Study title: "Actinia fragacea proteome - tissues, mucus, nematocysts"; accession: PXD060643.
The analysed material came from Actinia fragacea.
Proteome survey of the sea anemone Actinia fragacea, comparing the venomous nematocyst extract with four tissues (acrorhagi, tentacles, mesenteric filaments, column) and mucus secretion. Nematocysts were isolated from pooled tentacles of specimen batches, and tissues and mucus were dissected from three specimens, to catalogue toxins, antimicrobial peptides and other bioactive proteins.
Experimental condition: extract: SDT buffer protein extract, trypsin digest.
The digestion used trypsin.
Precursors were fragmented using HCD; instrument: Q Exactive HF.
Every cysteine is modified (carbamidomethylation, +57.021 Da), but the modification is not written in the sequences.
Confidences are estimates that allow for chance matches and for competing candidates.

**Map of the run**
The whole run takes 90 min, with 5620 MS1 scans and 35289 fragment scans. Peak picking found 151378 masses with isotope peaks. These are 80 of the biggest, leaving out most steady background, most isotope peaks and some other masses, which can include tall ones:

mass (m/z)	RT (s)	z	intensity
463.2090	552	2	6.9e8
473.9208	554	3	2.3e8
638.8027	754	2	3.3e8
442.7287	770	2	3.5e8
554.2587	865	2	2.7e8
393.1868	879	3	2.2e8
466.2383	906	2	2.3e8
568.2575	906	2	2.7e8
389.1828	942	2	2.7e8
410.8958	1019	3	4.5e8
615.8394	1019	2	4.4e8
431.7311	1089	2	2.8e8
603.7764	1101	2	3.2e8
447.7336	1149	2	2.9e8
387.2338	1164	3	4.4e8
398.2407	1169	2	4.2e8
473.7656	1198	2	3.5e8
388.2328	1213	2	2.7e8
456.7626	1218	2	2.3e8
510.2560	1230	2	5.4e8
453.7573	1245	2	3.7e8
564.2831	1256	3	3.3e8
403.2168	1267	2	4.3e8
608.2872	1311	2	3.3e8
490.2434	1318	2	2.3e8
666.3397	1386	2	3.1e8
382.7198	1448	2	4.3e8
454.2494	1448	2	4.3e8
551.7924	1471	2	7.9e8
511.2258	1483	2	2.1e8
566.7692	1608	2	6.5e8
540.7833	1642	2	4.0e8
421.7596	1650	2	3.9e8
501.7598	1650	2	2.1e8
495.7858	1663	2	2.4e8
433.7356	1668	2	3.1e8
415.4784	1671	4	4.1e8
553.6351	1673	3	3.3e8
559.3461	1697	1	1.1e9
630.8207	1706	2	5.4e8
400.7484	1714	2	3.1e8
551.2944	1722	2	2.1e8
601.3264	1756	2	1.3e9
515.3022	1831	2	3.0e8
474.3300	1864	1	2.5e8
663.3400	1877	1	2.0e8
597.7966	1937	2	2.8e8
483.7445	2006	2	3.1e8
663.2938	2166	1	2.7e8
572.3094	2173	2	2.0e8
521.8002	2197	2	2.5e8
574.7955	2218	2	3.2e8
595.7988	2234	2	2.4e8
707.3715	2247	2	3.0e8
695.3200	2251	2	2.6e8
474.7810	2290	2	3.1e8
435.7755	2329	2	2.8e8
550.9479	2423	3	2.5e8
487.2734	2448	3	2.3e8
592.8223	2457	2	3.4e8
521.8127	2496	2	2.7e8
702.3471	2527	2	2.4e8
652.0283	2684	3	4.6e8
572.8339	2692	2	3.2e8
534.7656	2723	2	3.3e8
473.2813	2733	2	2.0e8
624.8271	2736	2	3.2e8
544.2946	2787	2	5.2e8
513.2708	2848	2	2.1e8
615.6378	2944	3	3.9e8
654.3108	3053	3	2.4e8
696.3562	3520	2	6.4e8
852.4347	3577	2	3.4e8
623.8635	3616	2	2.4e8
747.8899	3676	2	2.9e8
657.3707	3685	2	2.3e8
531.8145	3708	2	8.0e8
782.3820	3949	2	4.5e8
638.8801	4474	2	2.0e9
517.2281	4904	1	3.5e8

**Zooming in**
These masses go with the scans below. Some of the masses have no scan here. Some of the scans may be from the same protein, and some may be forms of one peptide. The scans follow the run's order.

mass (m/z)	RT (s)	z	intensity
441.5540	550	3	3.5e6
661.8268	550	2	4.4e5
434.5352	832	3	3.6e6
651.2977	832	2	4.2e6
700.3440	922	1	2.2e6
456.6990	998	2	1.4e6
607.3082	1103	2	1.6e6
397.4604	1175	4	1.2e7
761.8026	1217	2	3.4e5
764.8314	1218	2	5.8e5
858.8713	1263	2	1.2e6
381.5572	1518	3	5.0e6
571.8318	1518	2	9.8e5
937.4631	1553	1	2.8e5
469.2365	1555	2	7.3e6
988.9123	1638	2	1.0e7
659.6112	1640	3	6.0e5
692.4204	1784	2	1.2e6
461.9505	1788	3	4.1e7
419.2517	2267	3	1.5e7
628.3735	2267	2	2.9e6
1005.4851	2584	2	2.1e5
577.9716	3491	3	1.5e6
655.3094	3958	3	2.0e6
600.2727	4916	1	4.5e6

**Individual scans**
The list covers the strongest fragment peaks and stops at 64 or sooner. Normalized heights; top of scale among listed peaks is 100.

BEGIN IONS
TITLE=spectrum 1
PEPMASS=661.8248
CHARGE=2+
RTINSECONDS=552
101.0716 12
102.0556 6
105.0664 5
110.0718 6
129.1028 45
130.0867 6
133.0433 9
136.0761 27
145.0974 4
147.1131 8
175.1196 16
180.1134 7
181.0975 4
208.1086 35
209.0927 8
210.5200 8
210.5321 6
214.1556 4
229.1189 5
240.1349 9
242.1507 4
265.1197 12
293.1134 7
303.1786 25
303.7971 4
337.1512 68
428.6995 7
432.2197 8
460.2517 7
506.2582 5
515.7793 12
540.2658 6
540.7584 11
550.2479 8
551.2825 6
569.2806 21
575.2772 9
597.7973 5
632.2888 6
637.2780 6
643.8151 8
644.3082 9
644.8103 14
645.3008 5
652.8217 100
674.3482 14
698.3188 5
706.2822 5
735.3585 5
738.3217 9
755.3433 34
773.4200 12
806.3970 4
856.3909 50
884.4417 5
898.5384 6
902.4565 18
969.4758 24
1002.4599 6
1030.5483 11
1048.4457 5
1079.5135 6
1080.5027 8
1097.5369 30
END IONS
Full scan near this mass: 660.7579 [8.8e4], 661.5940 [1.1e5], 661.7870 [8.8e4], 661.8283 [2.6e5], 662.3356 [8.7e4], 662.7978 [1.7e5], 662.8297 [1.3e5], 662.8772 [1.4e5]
Labelled peaks: 101.0716 is a1+, 102.0556 is imm E, 110.0718 is imm H, 175.1196 is y1+, 208.1086 is b2-H2O+, 209.0927 is b2-NH3+, 214.1556 is int QL-CO, 242.1507 is int QL, 303.1786 is y2+, 337.1512 is b3-NH3+, 428.6995 is y7++, 432.2197 is y3+, 540.2658 is y9-H2O++, 540.7584 is y9-NH3++, 551.2825 is b5-NH3+, 569.2806 is y4+, 597.7973 is y10++, 652.8217 is p-H2O++, 698.3188 is y5+, 738.3217 is y6-NH3+, 755.3433 is y6+, 856.3909 is y7+, 969.4758 is y8+, 1002.4599 is b9-H2O+, 1079.5135 is y9-H2O+, 1080.5027 is y9-NH3+, 1097.5369 is y9+
Shortlist: {"QPQLTGEHEQR": "99%"}

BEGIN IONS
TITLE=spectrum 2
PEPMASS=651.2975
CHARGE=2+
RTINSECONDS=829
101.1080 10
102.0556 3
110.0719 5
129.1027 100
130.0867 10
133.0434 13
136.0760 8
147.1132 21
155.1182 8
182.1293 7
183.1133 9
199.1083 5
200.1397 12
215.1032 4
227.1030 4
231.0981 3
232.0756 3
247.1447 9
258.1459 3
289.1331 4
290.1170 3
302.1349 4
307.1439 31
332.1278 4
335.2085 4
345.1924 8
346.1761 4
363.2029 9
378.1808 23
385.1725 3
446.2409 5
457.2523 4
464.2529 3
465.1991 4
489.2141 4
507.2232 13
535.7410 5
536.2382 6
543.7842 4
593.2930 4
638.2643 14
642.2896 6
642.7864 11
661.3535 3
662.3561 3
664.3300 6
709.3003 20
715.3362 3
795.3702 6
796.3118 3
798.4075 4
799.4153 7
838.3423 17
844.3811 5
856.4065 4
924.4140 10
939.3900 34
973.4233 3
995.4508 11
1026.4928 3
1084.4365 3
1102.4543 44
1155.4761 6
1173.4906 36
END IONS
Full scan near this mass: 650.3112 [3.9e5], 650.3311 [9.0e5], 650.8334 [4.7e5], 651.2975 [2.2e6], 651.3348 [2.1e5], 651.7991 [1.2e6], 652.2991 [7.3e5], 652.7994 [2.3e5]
Labelled peaks: 101.1080 is a1+, 102.0556 is imm E, 129.1027 is y1-H2O+, 130.0867 is y1-NH3+, 133.0434 is imm C(cam), 136.0760 is imm Y, 147.1132 is y1+, 182.1293 is b2-H2O+, 183.1133 is b2-NH3+, 200.1397 is b2+, 231.0981 is int TE, 232.0756 is int AC, 289.1331 is y2-H2O+, 290.1170 is y2-NH3+, 302.1349 is int TEA, 307.1439 is y2+, 332.1278 is int EAM, 335.2085 is a3+, 345.1924 is b3-H2O+, 346.1761 is b3-NH3+, 363.2029 is b3+, 378.1808 is y3+, 446.2409 is b4-H2O+, 464.2529 is b4+, 465.1991 is int AYTE, 489.2141 is y4-H2O+, 507.2232 is y4+, 593.2930 is b5+, 638.2643 is y5+, 642.2896 is p-H2O++, 642.7864 is p-NH3++, 664.3300 is b6+, 709.3003 is y6+, 795.3702 is b7+, 838.3423 is y7+, 924.4140 is b8+, 939.3900 is y8+, 995.4508 is b9+, 1084.4365 is y9-H2O+, 1102.4543 is y9+, 1155.4761 is b10+, 1173.4906 is y10+
Shortlist: {"KAYTEAMEACK": "99%"}

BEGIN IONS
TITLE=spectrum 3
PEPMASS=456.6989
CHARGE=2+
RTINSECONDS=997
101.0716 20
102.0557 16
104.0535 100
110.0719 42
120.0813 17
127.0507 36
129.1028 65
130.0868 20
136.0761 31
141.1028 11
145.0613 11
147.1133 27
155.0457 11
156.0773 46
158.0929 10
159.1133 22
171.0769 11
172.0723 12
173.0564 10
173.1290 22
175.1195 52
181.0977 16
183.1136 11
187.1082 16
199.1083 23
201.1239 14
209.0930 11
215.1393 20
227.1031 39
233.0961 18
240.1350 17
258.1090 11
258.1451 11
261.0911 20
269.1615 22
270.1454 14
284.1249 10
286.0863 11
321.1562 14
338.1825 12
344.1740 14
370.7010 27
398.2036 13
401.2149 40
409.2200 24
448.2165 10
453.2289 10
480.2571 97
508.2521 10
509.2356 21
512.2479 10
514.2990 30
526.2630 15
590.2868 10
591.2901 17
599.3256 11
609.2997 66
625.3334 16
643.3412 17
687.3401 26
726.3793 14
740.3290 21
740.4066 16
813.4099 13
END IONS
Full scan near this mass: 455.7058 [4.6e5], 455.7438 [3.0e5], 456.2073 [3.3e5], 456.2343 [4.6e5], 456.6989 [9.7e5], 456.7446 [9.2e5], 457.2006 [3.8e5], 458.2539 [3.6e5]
Labelled peaks: 102.0557 is imm E, 104.0535 is imm M, 136.0761 is imm Y, 145.0613 is a2+, 155.0457 is b2-H2O+, 158.0929 is y1-NH3+, 173.0564 is b2+, 175.1195 is y1+, 286.0863 is b3-H2O+, 321.1562 is y2-NH3+, 338.1825 is y2+, 409.2200 is y3+, 480.2571 is y4+, 591.2901 is y5-H2O+, 609.2997 is y5+
Shortlist: {"GDMEAAYR": "99%"}

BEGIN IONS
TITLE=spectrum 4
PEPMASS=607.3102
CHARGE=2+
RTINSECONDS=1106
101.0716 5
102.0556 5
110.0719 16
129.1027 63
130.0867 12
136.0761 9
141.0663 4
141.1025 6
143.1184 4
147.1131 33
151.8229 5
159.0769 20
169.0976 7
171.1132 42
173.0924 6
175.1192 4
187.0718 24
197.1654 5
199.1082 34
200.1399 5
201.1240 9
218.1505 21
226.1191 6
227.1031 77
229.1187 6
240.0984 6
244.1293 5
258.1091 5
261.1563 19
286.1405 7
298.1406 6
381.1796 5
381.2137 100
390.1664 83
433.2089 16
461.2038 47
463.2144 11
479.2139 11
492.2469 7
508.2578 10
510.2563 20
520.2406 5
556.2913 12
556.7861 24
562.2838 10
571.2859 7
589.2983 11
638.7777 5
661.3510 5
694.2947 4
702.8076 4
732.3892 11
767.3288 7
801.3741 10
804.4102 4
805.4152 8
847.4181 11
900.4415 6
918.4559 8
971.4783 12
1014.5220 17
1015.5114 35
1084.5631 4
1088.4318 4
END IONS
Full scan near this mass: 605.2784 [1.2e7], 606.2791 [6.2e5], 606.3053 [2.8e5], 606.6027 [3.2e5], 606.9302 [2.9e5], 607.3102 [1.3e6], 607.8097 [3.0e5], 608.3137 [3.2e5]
Labelled peaks: 129.1027 is y1-H2O+, 130.0867 is y1-NH3+, 147.1131 is y1+, 171.1132 is a2+, 199.1082 is b2+, 244.1293 is y2-H2O+, 258.1091 is int AN(+0.98)A, 286.1405 is int N(+0.98)AV, 381.1796 is int PPAN(+0.98), 463.2144 is y5+, 508.2578 is y11++, 556.7861 is y12++, 562.2838 is y6+, 661.3510 is y7+, 732.3892 is y8+, 847.4181 is y9+, 900.4415 is y10-H2O+, 918.4559 is y10+, 1015.5114 is y11+
Shortlist: {"TPPAN(+0.98)AVVGGSDK": "99%"}

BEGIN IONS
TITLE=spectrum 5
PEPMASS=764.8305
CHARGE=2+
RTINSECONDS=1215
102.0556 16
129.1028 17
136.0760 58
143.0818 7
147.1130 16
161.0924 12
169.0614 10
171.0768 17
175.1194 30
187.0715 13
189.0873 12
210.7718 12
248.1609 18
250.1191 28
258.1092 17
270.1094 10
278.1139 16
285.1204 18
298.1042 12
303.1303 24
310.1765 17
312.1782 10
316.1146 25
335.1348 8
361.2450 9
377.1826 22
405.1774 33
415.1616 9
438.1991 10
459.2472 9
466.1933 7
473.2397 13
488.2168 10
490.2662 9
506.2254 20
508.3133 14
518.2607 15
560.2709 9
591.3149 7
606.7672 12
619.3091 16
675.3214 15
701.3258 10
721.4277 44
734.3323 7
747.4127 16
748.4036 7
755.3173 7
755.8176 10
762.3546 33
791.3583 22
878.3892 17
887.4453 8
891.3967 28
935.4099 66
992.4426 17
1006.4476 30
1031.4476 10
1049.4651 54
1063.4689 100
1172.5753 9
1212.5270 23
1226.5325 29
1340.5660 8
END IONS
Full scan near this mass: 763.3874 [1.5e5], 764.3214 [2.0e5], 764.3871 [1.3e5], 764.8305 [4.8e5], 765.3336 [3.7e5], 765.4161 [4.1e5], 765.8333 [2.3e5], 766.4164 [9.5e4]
Labelled peaks: 129.1028 is y1-H2O+, 136.0760 is imm Y, 147.1130 is y1+, 161.0924 is a2+, 171.0768 is b2-H2O+, 189.0873 is b2+, 250.1191 is int NY-CO, 278.1139 is int NY, 285.1204 is b3-H2O+, 303.1303 is b3+, 310.1765 is y2+, 335.1348 is int NYG, 438.1991 is a4+, 466.1933 is b4+, 473.2397 is y3+, 560.2709 is y4+, 734.3323 is y6+, 791.3583 is y7+, 878.3892 is y8+, 935.4099 is y9+, 1006.4476 is y10+, 1063.4689 is y11+, 1226.5325 is y12+, 1340.5660 is y13+
Shortlist: {"STNYGAGSGSSSYYK": "99%"}

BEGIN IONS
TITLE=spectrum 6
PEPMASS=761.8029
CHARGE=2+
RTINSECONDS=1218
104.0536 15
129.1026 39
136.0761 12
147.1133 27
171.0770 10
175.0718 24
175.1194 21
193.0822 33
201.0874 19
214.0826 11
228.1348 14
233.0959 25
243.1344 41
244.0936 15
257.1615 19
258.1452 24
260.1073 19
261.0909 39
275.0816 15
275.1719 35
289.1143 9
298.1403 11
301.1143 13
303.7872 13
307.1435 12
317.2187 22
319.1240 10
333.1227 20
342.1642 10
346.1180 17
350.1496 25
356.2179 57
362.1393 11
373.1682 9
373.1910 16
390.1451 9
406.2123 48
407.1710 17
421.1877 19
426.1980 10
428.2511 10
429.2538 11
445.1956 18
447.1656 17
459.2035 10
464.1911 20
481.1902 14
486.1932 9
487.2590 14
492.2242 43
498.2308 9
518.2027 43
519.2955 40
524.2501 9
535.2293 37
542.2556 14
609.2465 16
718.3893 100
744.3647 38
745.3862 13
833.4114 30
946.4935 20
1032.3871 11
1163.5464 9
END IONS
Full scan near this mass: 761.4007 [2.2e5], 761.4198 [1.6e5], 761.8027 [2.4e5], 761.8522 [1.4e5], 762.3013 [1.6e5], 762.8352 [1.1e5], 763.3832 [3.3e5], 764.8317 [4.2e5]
Labelled peaks: 104.0536 is imm M, 136.0761 is imm Y, 175.0718 is y2-H2O+, 193.0822 is y2+, 233.0959 is a2+, 261.0909 is b2+, 319.1240 is y4-H2O+, 362.1393 is b3+, 481.1902 is y6+, 609.2465 is y8+
Shortlist: {"METSSTNYGAGSGSSS": "85%"}

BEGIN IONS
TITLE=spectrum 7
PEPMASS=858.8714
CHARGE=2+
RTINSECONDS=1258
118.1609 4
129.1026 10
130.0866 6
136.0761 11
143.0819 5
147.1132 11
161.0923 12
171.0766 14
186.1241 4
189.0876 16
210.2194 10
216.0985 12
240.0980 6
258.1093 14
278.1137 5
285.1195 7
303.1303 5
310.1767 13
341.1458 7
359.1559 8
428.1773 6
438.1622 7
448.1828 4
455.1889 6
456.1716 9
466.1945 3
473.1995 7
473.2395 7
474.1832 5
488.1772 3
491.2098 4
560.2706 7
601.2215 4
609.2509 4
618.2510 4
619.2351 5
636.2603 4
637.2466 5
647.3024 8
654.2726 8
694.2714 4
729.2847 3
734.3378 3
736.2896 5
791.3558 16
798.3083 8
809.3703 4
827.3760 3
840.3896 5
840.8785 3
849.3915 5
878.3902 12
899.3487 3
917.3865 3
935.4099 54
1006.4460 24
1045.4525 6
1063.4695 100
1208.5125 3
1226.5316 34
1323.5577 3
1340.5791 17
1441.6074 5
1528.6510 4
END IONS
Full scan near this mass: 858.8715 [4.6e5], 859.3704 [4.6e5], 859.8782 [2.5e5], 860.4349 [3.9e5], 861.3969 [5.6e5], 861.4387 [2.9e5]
Compared with scan 5, the neutral mass is about 188.08 Da heavier. Shared peaks include scan 5's y6+, y7+, y8+, y9+, y10+, y11+, y12+ and y13+. Shifted by that mass: that scan's b3+ to 491.2098 (b5+ here), b4+ to 654.2726 (b6+ here).
Labelled peaks: 129.1026 is y1-H2O+, 130.0866 is y1-NH3+, 136.0761 is imm Y, 147.1132 is y1+, 161.0923 is a2+, 171.0766 is b2-H2O+, 189.0876 is b2+, 216.0985 is int TN, 258.1093 is b3-H2O+, 278.1137 is int NY, 285.1195 is int STN-H2O, 303.1303 is int STN, 310.1767 is y2+, 359.1559 is b4-H2O+, 466.1945 is int STNY, 473.1995 is b5-H2O+, 473.2395 is y3+, 474.1832 is b5-NH3+, 491.2098 is b5+, 560.2706 is y4+, 636.2603 is b6-H2O+, 637.2466 is b6-NH3+, 647.3024 is y5+, 654.2726 is b6+, 694.2714 is b7-NH3+, 734.3378 is y6+, 791.3558 is y7+, 878.3902 is y8+, 935.4099 is y9+, 1006.4460 is y10+, 1045.4525 is y11-H2O+, 1063.4695 is y11+, 1208.5125 is y12-H2O+, 1226.5316 is y12+, 1323.5577 is y13-NH3+, 1340.5791 is y13+, 1528.6510 is y15+
Shortlist: {"TSSTNYGAGSGSSSYYK": "99%"}

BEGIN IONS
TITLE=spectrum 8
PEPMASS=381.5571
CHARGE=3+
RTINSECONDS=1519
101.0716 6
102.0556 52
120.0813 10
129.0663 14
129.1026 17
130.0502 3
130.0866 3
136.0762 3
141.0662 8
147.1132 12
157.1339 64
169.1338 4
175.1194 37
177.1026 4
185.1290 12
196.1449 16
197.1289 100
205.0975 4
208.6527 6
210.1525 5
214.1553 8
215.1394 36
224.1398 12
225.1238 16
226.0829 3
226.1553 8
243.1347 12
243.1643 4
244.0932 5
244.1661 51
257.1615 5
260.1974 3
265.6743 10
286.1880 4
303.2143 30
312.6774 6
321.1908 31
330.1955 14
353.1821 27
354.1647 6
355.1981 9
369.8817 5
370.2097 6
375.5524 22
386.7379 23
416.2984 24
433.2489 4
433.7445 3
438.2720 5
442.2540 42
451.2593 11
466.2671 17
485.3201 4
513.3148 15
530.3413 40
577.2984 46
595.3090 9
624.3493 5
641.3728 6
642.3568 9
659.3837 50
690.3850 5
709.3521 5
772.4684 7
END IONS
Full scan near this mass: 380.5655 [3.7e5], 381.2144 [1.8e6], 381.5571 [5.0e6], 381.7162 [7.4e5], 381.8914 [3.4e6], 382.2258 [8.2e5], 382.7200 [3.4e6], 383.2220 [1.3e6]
Labelled peaks: 101.0716 is a1+, 102.0556 is imm E, 175.1194 is y1+, 208.6527 is y3++, 214.1553 is a2+, 215.1394 is int LE-CO, 224.1398 is b2-H2O+, 225.1238 is b2-NH3+, 226.0829 is int EN-H2O, 243.1347 is int LE, 244.0932 is int EN, 257.1615 is y4-NH3++, 265.6743 is y4++, 286.1880 is y2-NH3+, 303.2143 is y2+, 321.1908 is y5-H2O++, 330.1955 is y5++, 353.1821 is b3-H2O+, 354.1647 is b3-NH3+, 375.5524 is p-H2O+++, 386.7379 is y6++, 416.2984 is y3+, 442.2540 is y7-H2O++, 451.2593 is y7++, 466.2671 is b4-H2O+, 513.3148 is y4-NH3+, 530.3413 is y4+, 595.3090 is b5-H2O+, 641.3728 is y5-H2O+, 642.3568 is y5-NH3+, 659.3837 is y5+, 709.3521 is b6-H2O+, 772.4684 is y6+
Shortlist: {"QLEIENLKR": "99%"}

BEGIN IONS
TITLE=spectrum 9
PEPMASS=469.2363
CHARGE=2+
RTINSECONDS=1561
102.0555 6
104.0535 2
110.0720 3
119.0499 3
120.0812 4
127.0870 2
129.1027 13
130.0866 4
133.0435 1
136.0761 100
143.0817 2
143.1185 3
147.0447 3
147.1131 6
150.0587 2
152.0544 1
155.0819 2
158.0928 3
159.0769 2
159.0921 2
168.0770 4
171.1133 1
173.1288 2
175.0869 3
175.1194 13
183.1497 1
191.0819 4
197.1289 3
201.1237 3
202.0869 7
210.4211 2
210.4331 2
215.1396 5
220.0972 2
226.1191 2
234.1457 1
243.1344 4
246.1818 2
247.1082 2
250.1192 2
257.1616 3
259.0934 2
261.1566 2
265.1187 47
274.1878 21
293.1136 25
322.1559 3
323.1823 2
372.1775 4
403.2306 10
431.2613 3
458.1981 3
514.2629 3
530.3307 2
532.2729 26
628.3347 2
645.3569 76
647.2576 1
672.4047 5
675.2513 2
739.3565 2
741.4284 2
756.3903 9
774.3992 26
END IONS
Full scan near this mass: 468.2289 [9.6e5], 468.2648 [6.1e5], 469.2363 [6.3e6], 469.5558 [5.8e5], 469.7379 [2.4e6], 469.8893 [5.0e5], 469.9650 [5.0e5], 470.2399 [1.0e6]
Labelled peaks: 102.0555 is imm E, 136.0761 is imm Y, 158.0928 is y1-NH3+, 175.1194 is y1+, 215.1396 is int EI-CO, 243.1344 is int EI, 257.1616 is y2-NH3+, 259.0934 is int EE, 265.1187 is a2+, 274.1878 is y2+, 293.1136 is b2+, 323.1823 is y5++, 372.1775 is int EIE, 403.2306 is y3+, 514.2629 is y4-H2O+, 532.2729 is y4+, 628.3347 is y5-NH3+, 645.3569 is y5+, 756.3903 is y6-H2O+, 774.3992 is y6+
Shortlist: {"YEIEEVR": "99%"}

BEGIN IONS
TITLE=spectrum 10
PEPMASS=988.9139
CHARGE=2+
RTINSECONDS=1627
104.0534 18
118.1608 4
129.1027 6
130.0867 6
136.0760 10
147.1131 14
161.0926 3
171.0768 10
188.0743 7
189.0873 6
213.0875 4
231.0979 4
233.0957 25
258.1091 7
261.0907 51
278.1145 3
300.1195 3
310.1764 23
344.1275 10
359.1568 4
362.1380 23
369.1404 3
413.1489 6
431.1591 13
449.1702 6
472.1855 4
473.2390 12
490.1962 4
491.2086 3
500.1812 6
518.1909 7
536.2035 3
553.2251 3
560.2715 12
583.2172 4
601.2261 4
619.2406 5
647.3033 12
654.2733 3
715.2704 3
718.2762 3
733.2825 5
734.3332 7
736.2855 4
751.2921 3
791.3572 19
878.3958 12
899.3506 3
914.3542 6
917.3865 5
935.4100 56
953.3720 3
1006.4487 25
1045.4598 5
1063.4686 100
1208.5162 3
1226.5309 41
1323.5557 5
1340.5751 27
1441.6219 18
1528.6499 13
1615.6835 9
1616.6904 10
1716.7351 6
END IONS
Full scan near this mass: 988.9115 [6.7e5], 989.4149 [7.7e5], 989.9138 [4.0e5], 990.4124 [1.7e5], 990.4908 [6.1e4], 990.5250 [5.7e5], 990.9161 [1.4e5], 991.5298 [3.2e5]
Against scan 7, the neutral mass is about 260.09 Da heavier. Shared peaks include scan 7's y7+, y8+, y9+, y10+, y11+, y12+, y13+ and y15+. Moved by the same mass: that scan's b2+ to 449.1702 (b4+ here), b5+ to 751.2921 (b7+ here), b6+ to 914.3542 (b8+ here).
Labelled peaks: 104.0534 is imm M, 129.1027 is y1-H2O+, 130.0867 is y1-NH3+, 136.0760 is imm Y, 147.1131 is y1+, 161.0926 is int TS-CO, 171.0768 is int TS-H2O, 189.0873 is int TS, 213.0875 is int ET-H2O, 231.0979 is int ET, 233.0957 is a2+, 261.0907 is b2+, 278.1145 is int NY, 310.1764 is y2+, 344.1275 is b3-H2O+, 362.1380 is b3+, 431.1591 is b4-H2O+, 449.1702 is b4+, 473.2390 is y3+, 518.1909 is b5-H2O+, 536.2035 is b5+, 560.2715 is y4+, 619.2406 is b6-H2O+, 647.3033 is y5+, 733.2825 is b7-H2O+, 734.3332 is y6+, 751.2921 is b7+, 791.3572 is y7+, 878.3958 is y8+, 914.3542 is b8+, 935.4100 is y9+, 953.3720 is b9-H2O+, 1006.4487 is y10+, 1045.4598 is y11-H2O+, 1063.4686 is y11+, 1208.5162 is y12-H2O+, 1226.5309 is y12+, 1323.5557 is y13-NH3+, 1340.5751 is y13+, 1441.6219 is y14+, 1528.6499 is y15+, 1615.6835 is y16+, 1616.6904 is y16+ isotope, 1716.7351 is y17+
Shortlist: {"METSSTNYGAGSGSSSYYK": "99%"}

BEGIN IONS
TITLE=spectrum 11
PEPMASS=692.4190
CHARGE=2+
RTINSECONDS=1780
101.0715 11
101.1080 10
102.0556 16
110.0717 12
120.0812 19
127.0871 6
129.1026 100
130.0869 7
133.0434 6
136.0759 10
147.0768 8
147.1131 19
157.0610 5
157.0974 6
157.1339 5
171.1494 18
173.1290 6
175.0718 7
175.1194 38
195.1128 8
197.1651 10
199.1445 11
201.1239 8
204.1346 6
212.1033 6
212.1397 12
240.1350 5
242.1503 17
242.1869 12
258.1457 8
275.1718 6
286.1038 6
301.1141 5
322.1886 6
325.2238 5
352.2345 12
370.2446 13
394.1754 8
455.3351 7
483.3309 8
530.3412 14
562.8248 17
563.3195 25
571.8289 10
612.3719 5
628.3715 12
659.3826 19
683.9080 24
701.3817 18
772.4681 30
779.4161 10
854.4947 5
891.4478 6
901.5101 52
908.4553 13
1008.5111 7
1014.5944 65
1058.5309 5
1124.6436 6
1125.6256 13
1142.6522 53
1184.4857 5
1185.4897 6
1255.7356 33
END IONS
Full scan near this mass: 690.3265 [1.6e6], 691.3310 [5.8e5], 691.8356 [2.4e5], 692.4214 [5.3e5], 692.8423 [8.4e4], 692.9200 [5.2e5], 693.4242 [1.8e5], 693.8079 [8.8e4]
Compared with scan 8, this peptide measures about 241.17 Da heavier. Shared peaks include that scan's y1+, y4+, y5+ and y6+.
Labelled peaks: 101.0715 is imm Q, 101.1080 is a1+, 102.0556 is imm E, 175.1194 is y1+, 242.1503 is int LQ, 242.1869 is b2+, 352.2345 is b3-H2O+, 370.2446 is b3+, 455.3351 is a4+, 483.3309 is b4+, 530.3412 is y4+, 562.8248 is y9-H2O++, 563.3195 is y9-NH3++, 571.8289 is y9++, 612.3719 is b5+, 628.3715 is y10++, 659.3826 is y5+, 683.9080 is p-NH3++, 772.4681 is y6+, 854.4947 is b7+, 901.5101 is y7+, 1014.5944 is y8+, 1124.6436 is y9-H2O+, 1125.6256 is y9-NH3+, 1142.6522 is y9+, 1255.7356 is y10+
Shortlist: {"KLQLEIENLKR": "99%"}

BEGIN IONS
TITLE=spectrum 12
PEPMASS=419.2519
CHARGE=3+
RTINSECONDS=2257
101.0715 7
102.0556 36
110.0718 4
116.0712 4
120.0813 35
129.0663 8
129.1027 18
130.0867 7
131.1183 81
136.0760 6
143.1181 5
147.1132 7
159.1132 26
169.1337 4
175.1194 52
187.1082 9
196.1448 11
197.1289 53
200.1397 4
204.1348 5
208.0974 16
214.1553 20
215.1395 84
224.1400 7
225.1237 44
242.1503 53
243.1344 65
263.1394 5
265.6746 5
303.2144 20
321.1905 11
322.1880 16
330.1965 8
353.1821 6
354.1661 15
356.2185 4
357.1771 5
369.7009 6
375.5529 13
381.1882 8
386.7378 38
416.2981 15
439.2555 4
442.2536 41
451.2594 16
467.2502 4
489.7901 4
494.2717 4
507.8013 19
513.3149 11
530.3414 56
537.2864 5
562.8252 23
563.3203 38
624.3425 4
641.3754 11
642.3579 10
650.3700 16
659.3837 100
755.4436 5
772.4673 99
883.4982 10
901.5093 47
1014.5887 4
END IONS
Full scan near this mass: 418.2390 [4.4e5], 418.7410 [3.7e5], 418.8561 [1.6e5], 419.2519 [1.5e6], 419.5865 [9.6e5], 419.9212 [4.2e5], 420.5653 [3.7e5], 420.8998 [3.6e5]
Against scan 8, this peptide measures about 113.08 Da heavier. Shared peaks include that scan's y3+, y4+, y4++, y5+, y5++, y6+, y6++ and y7++.
Labelled peaks: 101.0715 is imm Q, 102.0556 is imm E, 175.1194 is y1+, 200.1397 is y3-NH3++, 214.1553 is a2+, 215.1395 is int LE-CO, 224.1400 is b2-H2O+, 225.1237 is b2-NH3+, 242.1503 is b2+, 243.1344 is int LE, 265.6746 is y4++, 303.2144 is y2+, 321.1905 is y5-H2O++, 330.1965 is y5++, 356.2185 is int LEI, 357.1771 is int IEN, 386.7378 is y6++, 416.2981 is y3+, 442.2536 is y7-H2O++, 451.2594 is y7++, 467.2502 is b4-NH3+, 507.8013 is y8++, 513.3149 is y4-NH3+, 530.3414 is y4+, 562.8252 is y9-H2O++, 563.3203 is y9-NH3++, 641.3754 is y5-H2O+, 642.3579 is y5-NH3+, 659.3837 is y5+, 755.4436 is y6-NH3+, 772.4673 is y6+, 883.4982 is y7-H2O+, 901.5093 is y7+, 1014.5887 is y8+
Shortlist: {"LQLEIENLKR": "99%"}

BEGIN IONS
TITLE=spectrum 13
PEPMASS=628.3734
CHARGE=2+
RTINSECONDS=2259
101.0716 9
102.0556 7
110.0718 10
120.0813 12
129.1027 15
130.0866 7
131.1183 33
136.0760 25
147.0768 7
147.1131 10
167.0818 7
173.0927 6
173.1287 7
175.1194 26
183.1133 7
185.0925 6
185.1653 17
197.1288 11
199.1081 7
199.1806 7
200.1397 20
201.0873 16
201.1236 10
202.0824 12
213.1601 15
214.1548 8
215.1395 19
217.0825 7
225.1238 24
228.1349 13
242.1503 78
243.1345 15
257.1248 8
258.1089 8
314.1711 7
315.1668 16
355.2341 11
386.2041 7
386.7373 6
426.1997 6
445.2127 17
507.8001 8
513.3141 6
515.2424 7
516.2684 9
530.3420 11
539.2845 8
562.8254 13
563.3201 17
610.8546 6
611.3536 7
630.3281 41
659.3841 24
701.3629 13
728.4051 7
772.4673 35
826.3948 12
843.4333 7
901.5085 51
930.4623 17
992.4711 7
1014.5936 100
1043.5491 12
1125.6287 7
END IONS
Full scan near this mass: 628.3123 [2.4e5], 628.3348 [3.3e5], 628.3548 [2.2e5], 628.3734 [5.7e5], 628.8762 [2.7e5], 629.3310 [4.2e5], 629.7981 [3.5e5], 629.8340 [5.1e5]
The same neutral mass as scan 12, at another charge and at about the same time. Shared peaks include scan 12's y1+, y4+, y5+, y6+, y6++, y7+, y8+ and y8++.
Labelled peaks: 101.0716 is imm Q, 102.0556 is imm E, 175.1194 is y1+, 200.1397 is int NL-CO, 214.1548 is a2+, 215.1395 is int LE-CO, 225.1238 is b2-NH3+, 228.1349 is int NL, 242.1503 is b2+, 243.1345 is int LE, 355.2341 is b3+, 386.7373 is y6++, 507.8001 is y8++, 513.3141 is y4-NH3+, 530.3420 is y4+, 562.8254 is y9-H2O++, 563.3201 is y9-NH3++, 659.3841 is y5+, 772.4673 is y6+, 901.5085 is y7+, 1014.5936 is y8+, 1125.6287 is y9-NH3+
Shortlist: {"LQLEIENLKR": "99%"}

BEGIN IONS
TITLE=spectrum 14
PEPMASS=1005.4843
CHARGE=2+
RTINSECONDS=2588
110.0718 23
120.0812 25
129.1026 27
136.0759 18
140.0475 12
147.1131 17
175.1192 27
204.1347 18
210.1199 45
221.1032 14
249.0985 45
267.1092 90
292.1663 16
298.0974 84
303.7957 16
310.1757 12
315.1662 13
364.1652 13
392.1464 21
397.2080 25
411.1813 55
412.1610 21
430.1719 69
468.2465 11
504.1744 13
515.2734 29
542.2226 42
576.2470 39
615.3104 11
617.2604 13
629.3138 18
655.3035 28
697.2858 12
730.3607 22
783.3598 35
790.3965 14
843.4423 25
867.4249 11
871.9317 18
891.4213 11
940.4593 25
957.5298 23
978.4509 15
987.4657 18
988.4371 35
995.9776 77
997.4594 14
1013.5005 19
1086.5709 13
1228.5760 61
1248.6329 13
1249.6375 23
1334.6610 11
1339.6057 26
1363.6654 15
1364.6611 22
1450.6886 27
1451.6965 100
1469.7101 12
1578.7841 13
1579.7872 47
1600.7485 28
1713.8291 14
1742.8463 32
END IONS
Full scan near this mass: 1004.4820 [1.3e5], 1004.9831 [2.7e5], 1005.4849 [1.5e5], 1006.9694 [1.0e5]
Labelled peaks: 110.0718 is imm H, 136.0759 is imm Y, 175.1192 is y1+, 249.0985 is b2-H2O+, 267.1092 is b2+, 412.1610 is b3-H2O+, 430.1719 is b3+, 515.2734 is y4+, 629.3138 is y5+, 655.3035 is b5-H2O+, 730.3607 is y6+, 843.4423 is y7+, 995.9776 is p-NH3++, 1248.6329 is y10+, 1249.6375 is y10+ isotope, 1578.7841 is y13+, 1579.7872 is y13+ isotope
Shortlist: {"EHYRSSYEILTNPGWR with an M+2 precursor": "75%", "EHYRSSYEILTN(+0.98)PGWR with an M+1 precursor": "10%"}
The 1 Da shift has two readings: isotope or deamidation.

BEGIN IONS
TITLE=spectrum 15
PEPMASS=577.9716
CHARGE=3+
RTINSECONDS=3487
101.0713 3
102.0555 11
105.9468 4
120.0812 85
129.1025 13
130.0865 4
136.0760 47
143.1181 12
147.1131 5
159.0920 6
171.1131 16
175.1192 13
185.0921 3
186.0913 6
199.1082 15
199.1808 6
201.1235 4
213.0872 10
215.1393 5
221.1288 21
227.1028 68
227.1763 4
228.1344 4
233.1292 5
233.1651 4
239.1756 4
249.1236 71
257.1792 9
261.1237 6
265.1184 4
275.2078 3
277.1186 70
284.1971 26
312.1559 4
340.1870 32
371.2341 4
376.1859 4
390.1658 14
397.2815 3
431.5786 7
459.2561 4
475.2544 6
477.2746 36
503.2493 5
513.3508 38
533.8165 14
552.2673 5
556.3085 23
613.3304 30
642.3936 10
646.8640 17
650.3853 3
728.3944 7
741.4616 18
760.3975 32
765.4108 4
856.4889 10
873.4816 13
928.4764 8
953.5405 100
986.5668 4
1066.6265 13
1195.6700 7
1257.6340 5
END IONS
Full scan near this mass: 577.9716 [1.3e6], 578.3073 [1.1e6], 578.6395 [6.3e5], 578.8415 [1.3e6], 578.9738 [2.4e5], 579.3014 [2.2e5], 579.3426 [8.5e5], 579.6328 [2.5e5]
Labelled peaks: 102.0555 is imm E, 120.0812 is imm F, 136.0760 is imm Y, 175.1192 is y1+, 185.0921 is int PD-CO, 199.1082 is int PE-CO, 213.0872 is int PD, 227.1028 is int PE, 233.1292 is int YP-CO, 249.1236 is a2+, 257.1792 is y4++, 261.1237 is int YP, 277.1186 is b2+, 312.1559 is int PDV, 340.1870 is int PEL, 371.2341 is y6++, 390.1658 is int EYP, 431.5786 is y11+++, 477.2746 is y8++, 503.2493 is int YPEL, 513.3508 is y4+, 533.8165 is y9++, 552.2673 is int PELPD, 642.3936 is y5+, 646.8640 is y11++, 728.3944 is y12++, 741.4616 is y6+, 856.4889 is y7+, 953.5405 is y8+, 1066.6265 is y9+, 1195.6700 is y10+
Shortlist: {"FEYPELPDVEPLKR": "99%"}

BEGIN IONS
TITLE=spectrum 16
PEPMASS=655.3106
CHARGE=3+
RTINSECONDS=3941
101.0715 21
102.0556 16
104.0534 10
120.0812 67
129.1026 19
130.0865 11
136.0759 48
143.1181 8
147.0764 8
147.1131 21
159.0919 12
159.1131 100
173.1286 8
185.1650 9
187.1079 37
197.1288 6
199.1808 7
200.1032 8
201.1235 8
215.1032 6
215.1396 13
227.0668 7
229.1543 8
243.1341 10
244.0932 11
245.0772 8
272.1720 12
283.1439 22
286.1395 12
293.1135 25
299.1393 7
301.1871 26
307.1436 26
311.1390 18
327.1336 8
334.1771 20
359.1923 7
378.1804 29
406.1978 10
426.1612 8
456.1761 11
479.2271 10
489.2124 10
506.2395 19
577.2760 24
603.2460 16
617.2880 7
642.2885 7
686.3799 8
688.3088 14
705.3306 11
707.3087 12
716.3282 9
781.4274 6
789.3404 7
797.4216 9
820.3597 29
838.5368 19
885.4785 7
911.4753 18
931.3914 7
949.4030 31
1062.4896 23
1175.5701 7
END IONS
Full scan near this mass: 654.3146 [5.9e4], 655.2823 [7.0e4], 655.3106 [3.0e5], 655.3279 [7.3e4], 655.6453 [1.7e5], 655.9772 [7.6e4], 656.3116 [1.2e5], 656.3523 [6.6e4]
Labelled peaks: 101.0715 is imm Q, 102.0556 is imm E, 120.0812 is imm F, 129.1026 is y1-H2O+, 130.0865 is y1-NH3+, 136.0759 is imm Y, 147.1131 is y1+, 159.1131 is a2+, 187.1079 is b2+, 200.1032 is int QA, 215.1396 is int EI-CO, 227.0668 is int ED-H2O, 243.1341 is int EI, 244.0932 is int DQ, 245.0772 is int ED, 283.1439 is int FY-CO, 293.1135 is int YE, 299.1393 is int YY-CO, 307.1436 is y2+, 311.1390 is int FY, 327.1336 is int YY, 334.1771 is b3+, 378.1804 is y3+, 406.1978 is int YEI, 456.1761 is int YYE, 479.2271 is b4-H2O+, 489.2124 is y4-NH3+, 506.2395 is y4+, 577.2760 is y5+, 603.2460 is int FYYE, 642.2885 is b5-H2O+, 688.3088 is y6-NH3+, 705.3306 is y6+, 789.3404 is b6+, 820.3597 is y7+, 931.3914 is y8-H2O+, 949.4030 is y8+, 1062.4896 is y9+, 1175.5701 is y10+
Shortlist: {"SVFYYEILEDQAQACK": "99%"}

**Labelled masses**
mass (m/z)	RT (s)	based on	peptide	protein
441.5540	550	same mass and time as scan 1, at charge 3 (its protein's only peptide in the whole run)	QPQLTGEHEQR	Uncharacterized protein LOC116301201 isoform X1 (A0A6P8IGX7) (rests on one peptide)
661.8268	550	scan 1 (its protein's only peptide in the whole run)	QPQLTGEHEQR	Uncharacterized protein LOC116301201 isoform X1 (A0A6P8IGX7) (rests on one peptide)
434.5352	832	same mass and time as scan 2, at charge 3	KAYTEAMEACK	14-3-3-like protein 2 (A0A6P8H7Y1)
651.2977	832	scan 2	KAYTEAMEACK	14-3-3-like protein 2 (A0A6P8H7Y1)
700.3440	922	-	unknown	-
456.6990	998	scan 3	GDMEAAYR	Major antigen-like (A0A6P8ILG1)
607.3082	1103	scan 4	TPPAN(+0.98)AVVGGSDK	Natterin-4-like (A0A6P8IY19)
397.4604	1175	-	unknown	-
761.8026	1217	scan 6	METSSTNYGAGSGSSS	Major antigen-like (A0A6P8ILG1)
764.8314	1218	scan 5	STNYGAGSGSSSYYK	Major antigen-like (A0A6P8ILG1)
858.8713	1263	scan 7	TSSTNYGAGSGSSSYYK	Major antigen-like (A0A6P8ILG1)
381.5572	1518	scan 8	QLEIENLKR	Major antigen-like (A0A6P8ILG1)
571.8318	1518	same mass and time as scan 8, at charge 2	QLEIENLKR	Major antigen-like (A0A6P8ILG1)
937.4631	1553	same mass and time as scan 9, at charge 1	YEIEEVR	Major antigen-like (A0A6P8ILG1)
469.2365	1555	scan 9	YEIEEVR	Major antigen-like (A0A6P8ILG1)
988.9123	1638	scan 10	METSSTNYGAGSGSSSYYK	Major antigen-like (A0A6P8ILG1)
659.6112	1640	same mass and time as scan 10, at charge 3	METSSTNYGAGSGSSSYYK	Major antigen-like (A0A6P8ILG1)
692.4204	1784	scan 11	KLQLEIENLKR	Major antigen-like (A0A6P8ILG1)
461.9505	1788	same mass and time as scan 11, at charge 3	KLQLEIENLKR	Major antigen-like (A0A6P8ILG1)
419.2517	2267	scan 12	LQLEIENLKR	Major antigen-like (A0A6P8ILG1)
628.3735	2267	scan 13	LQLEIENLKR	Major antigen-like (A0A6P8ILG1)
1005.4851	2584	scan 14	EHYRSSYEILTNPGWR with an M+2 precursor (uncertain)	Natterin-4-like (A0A6P8IY19)
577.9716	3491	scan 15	FEYPELPDVEPLKR	Natterin-4-like (A0A6P8IY19)
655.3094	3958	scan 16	SVFYYEILEDQAQACK	14-3-3-like protein 2 (A0A6P8H7Y1)
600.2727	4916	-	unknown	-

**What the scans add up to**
- Scans 2 and 16: 2 peptides of 14-3-3-like protein 2 (LOC116286467, A0A6P8H7Y1, Actinia tenebrosa). These scans cover residues 149-159 and 178-193 of its 242 residues.
- Scans 3, 5, 6, 7, 8, 9, 10, 11, 12 and 13: 9 peptides of Major antigen-like (LOC116302485, A0A6P8ILG1, Actinia tenebrosa). These scans cover residues 15-33, 63-70, 74-80 and 89-99 of its 2835 residues.
- Scans 4, 14 and 15: 3 peptides of Natterin-4-like (LOC116306141, A0A6P8IY19, Actinia tenebrosa). These scans cover residues 84-99, 111-123 and 184-197 of its 204 residues.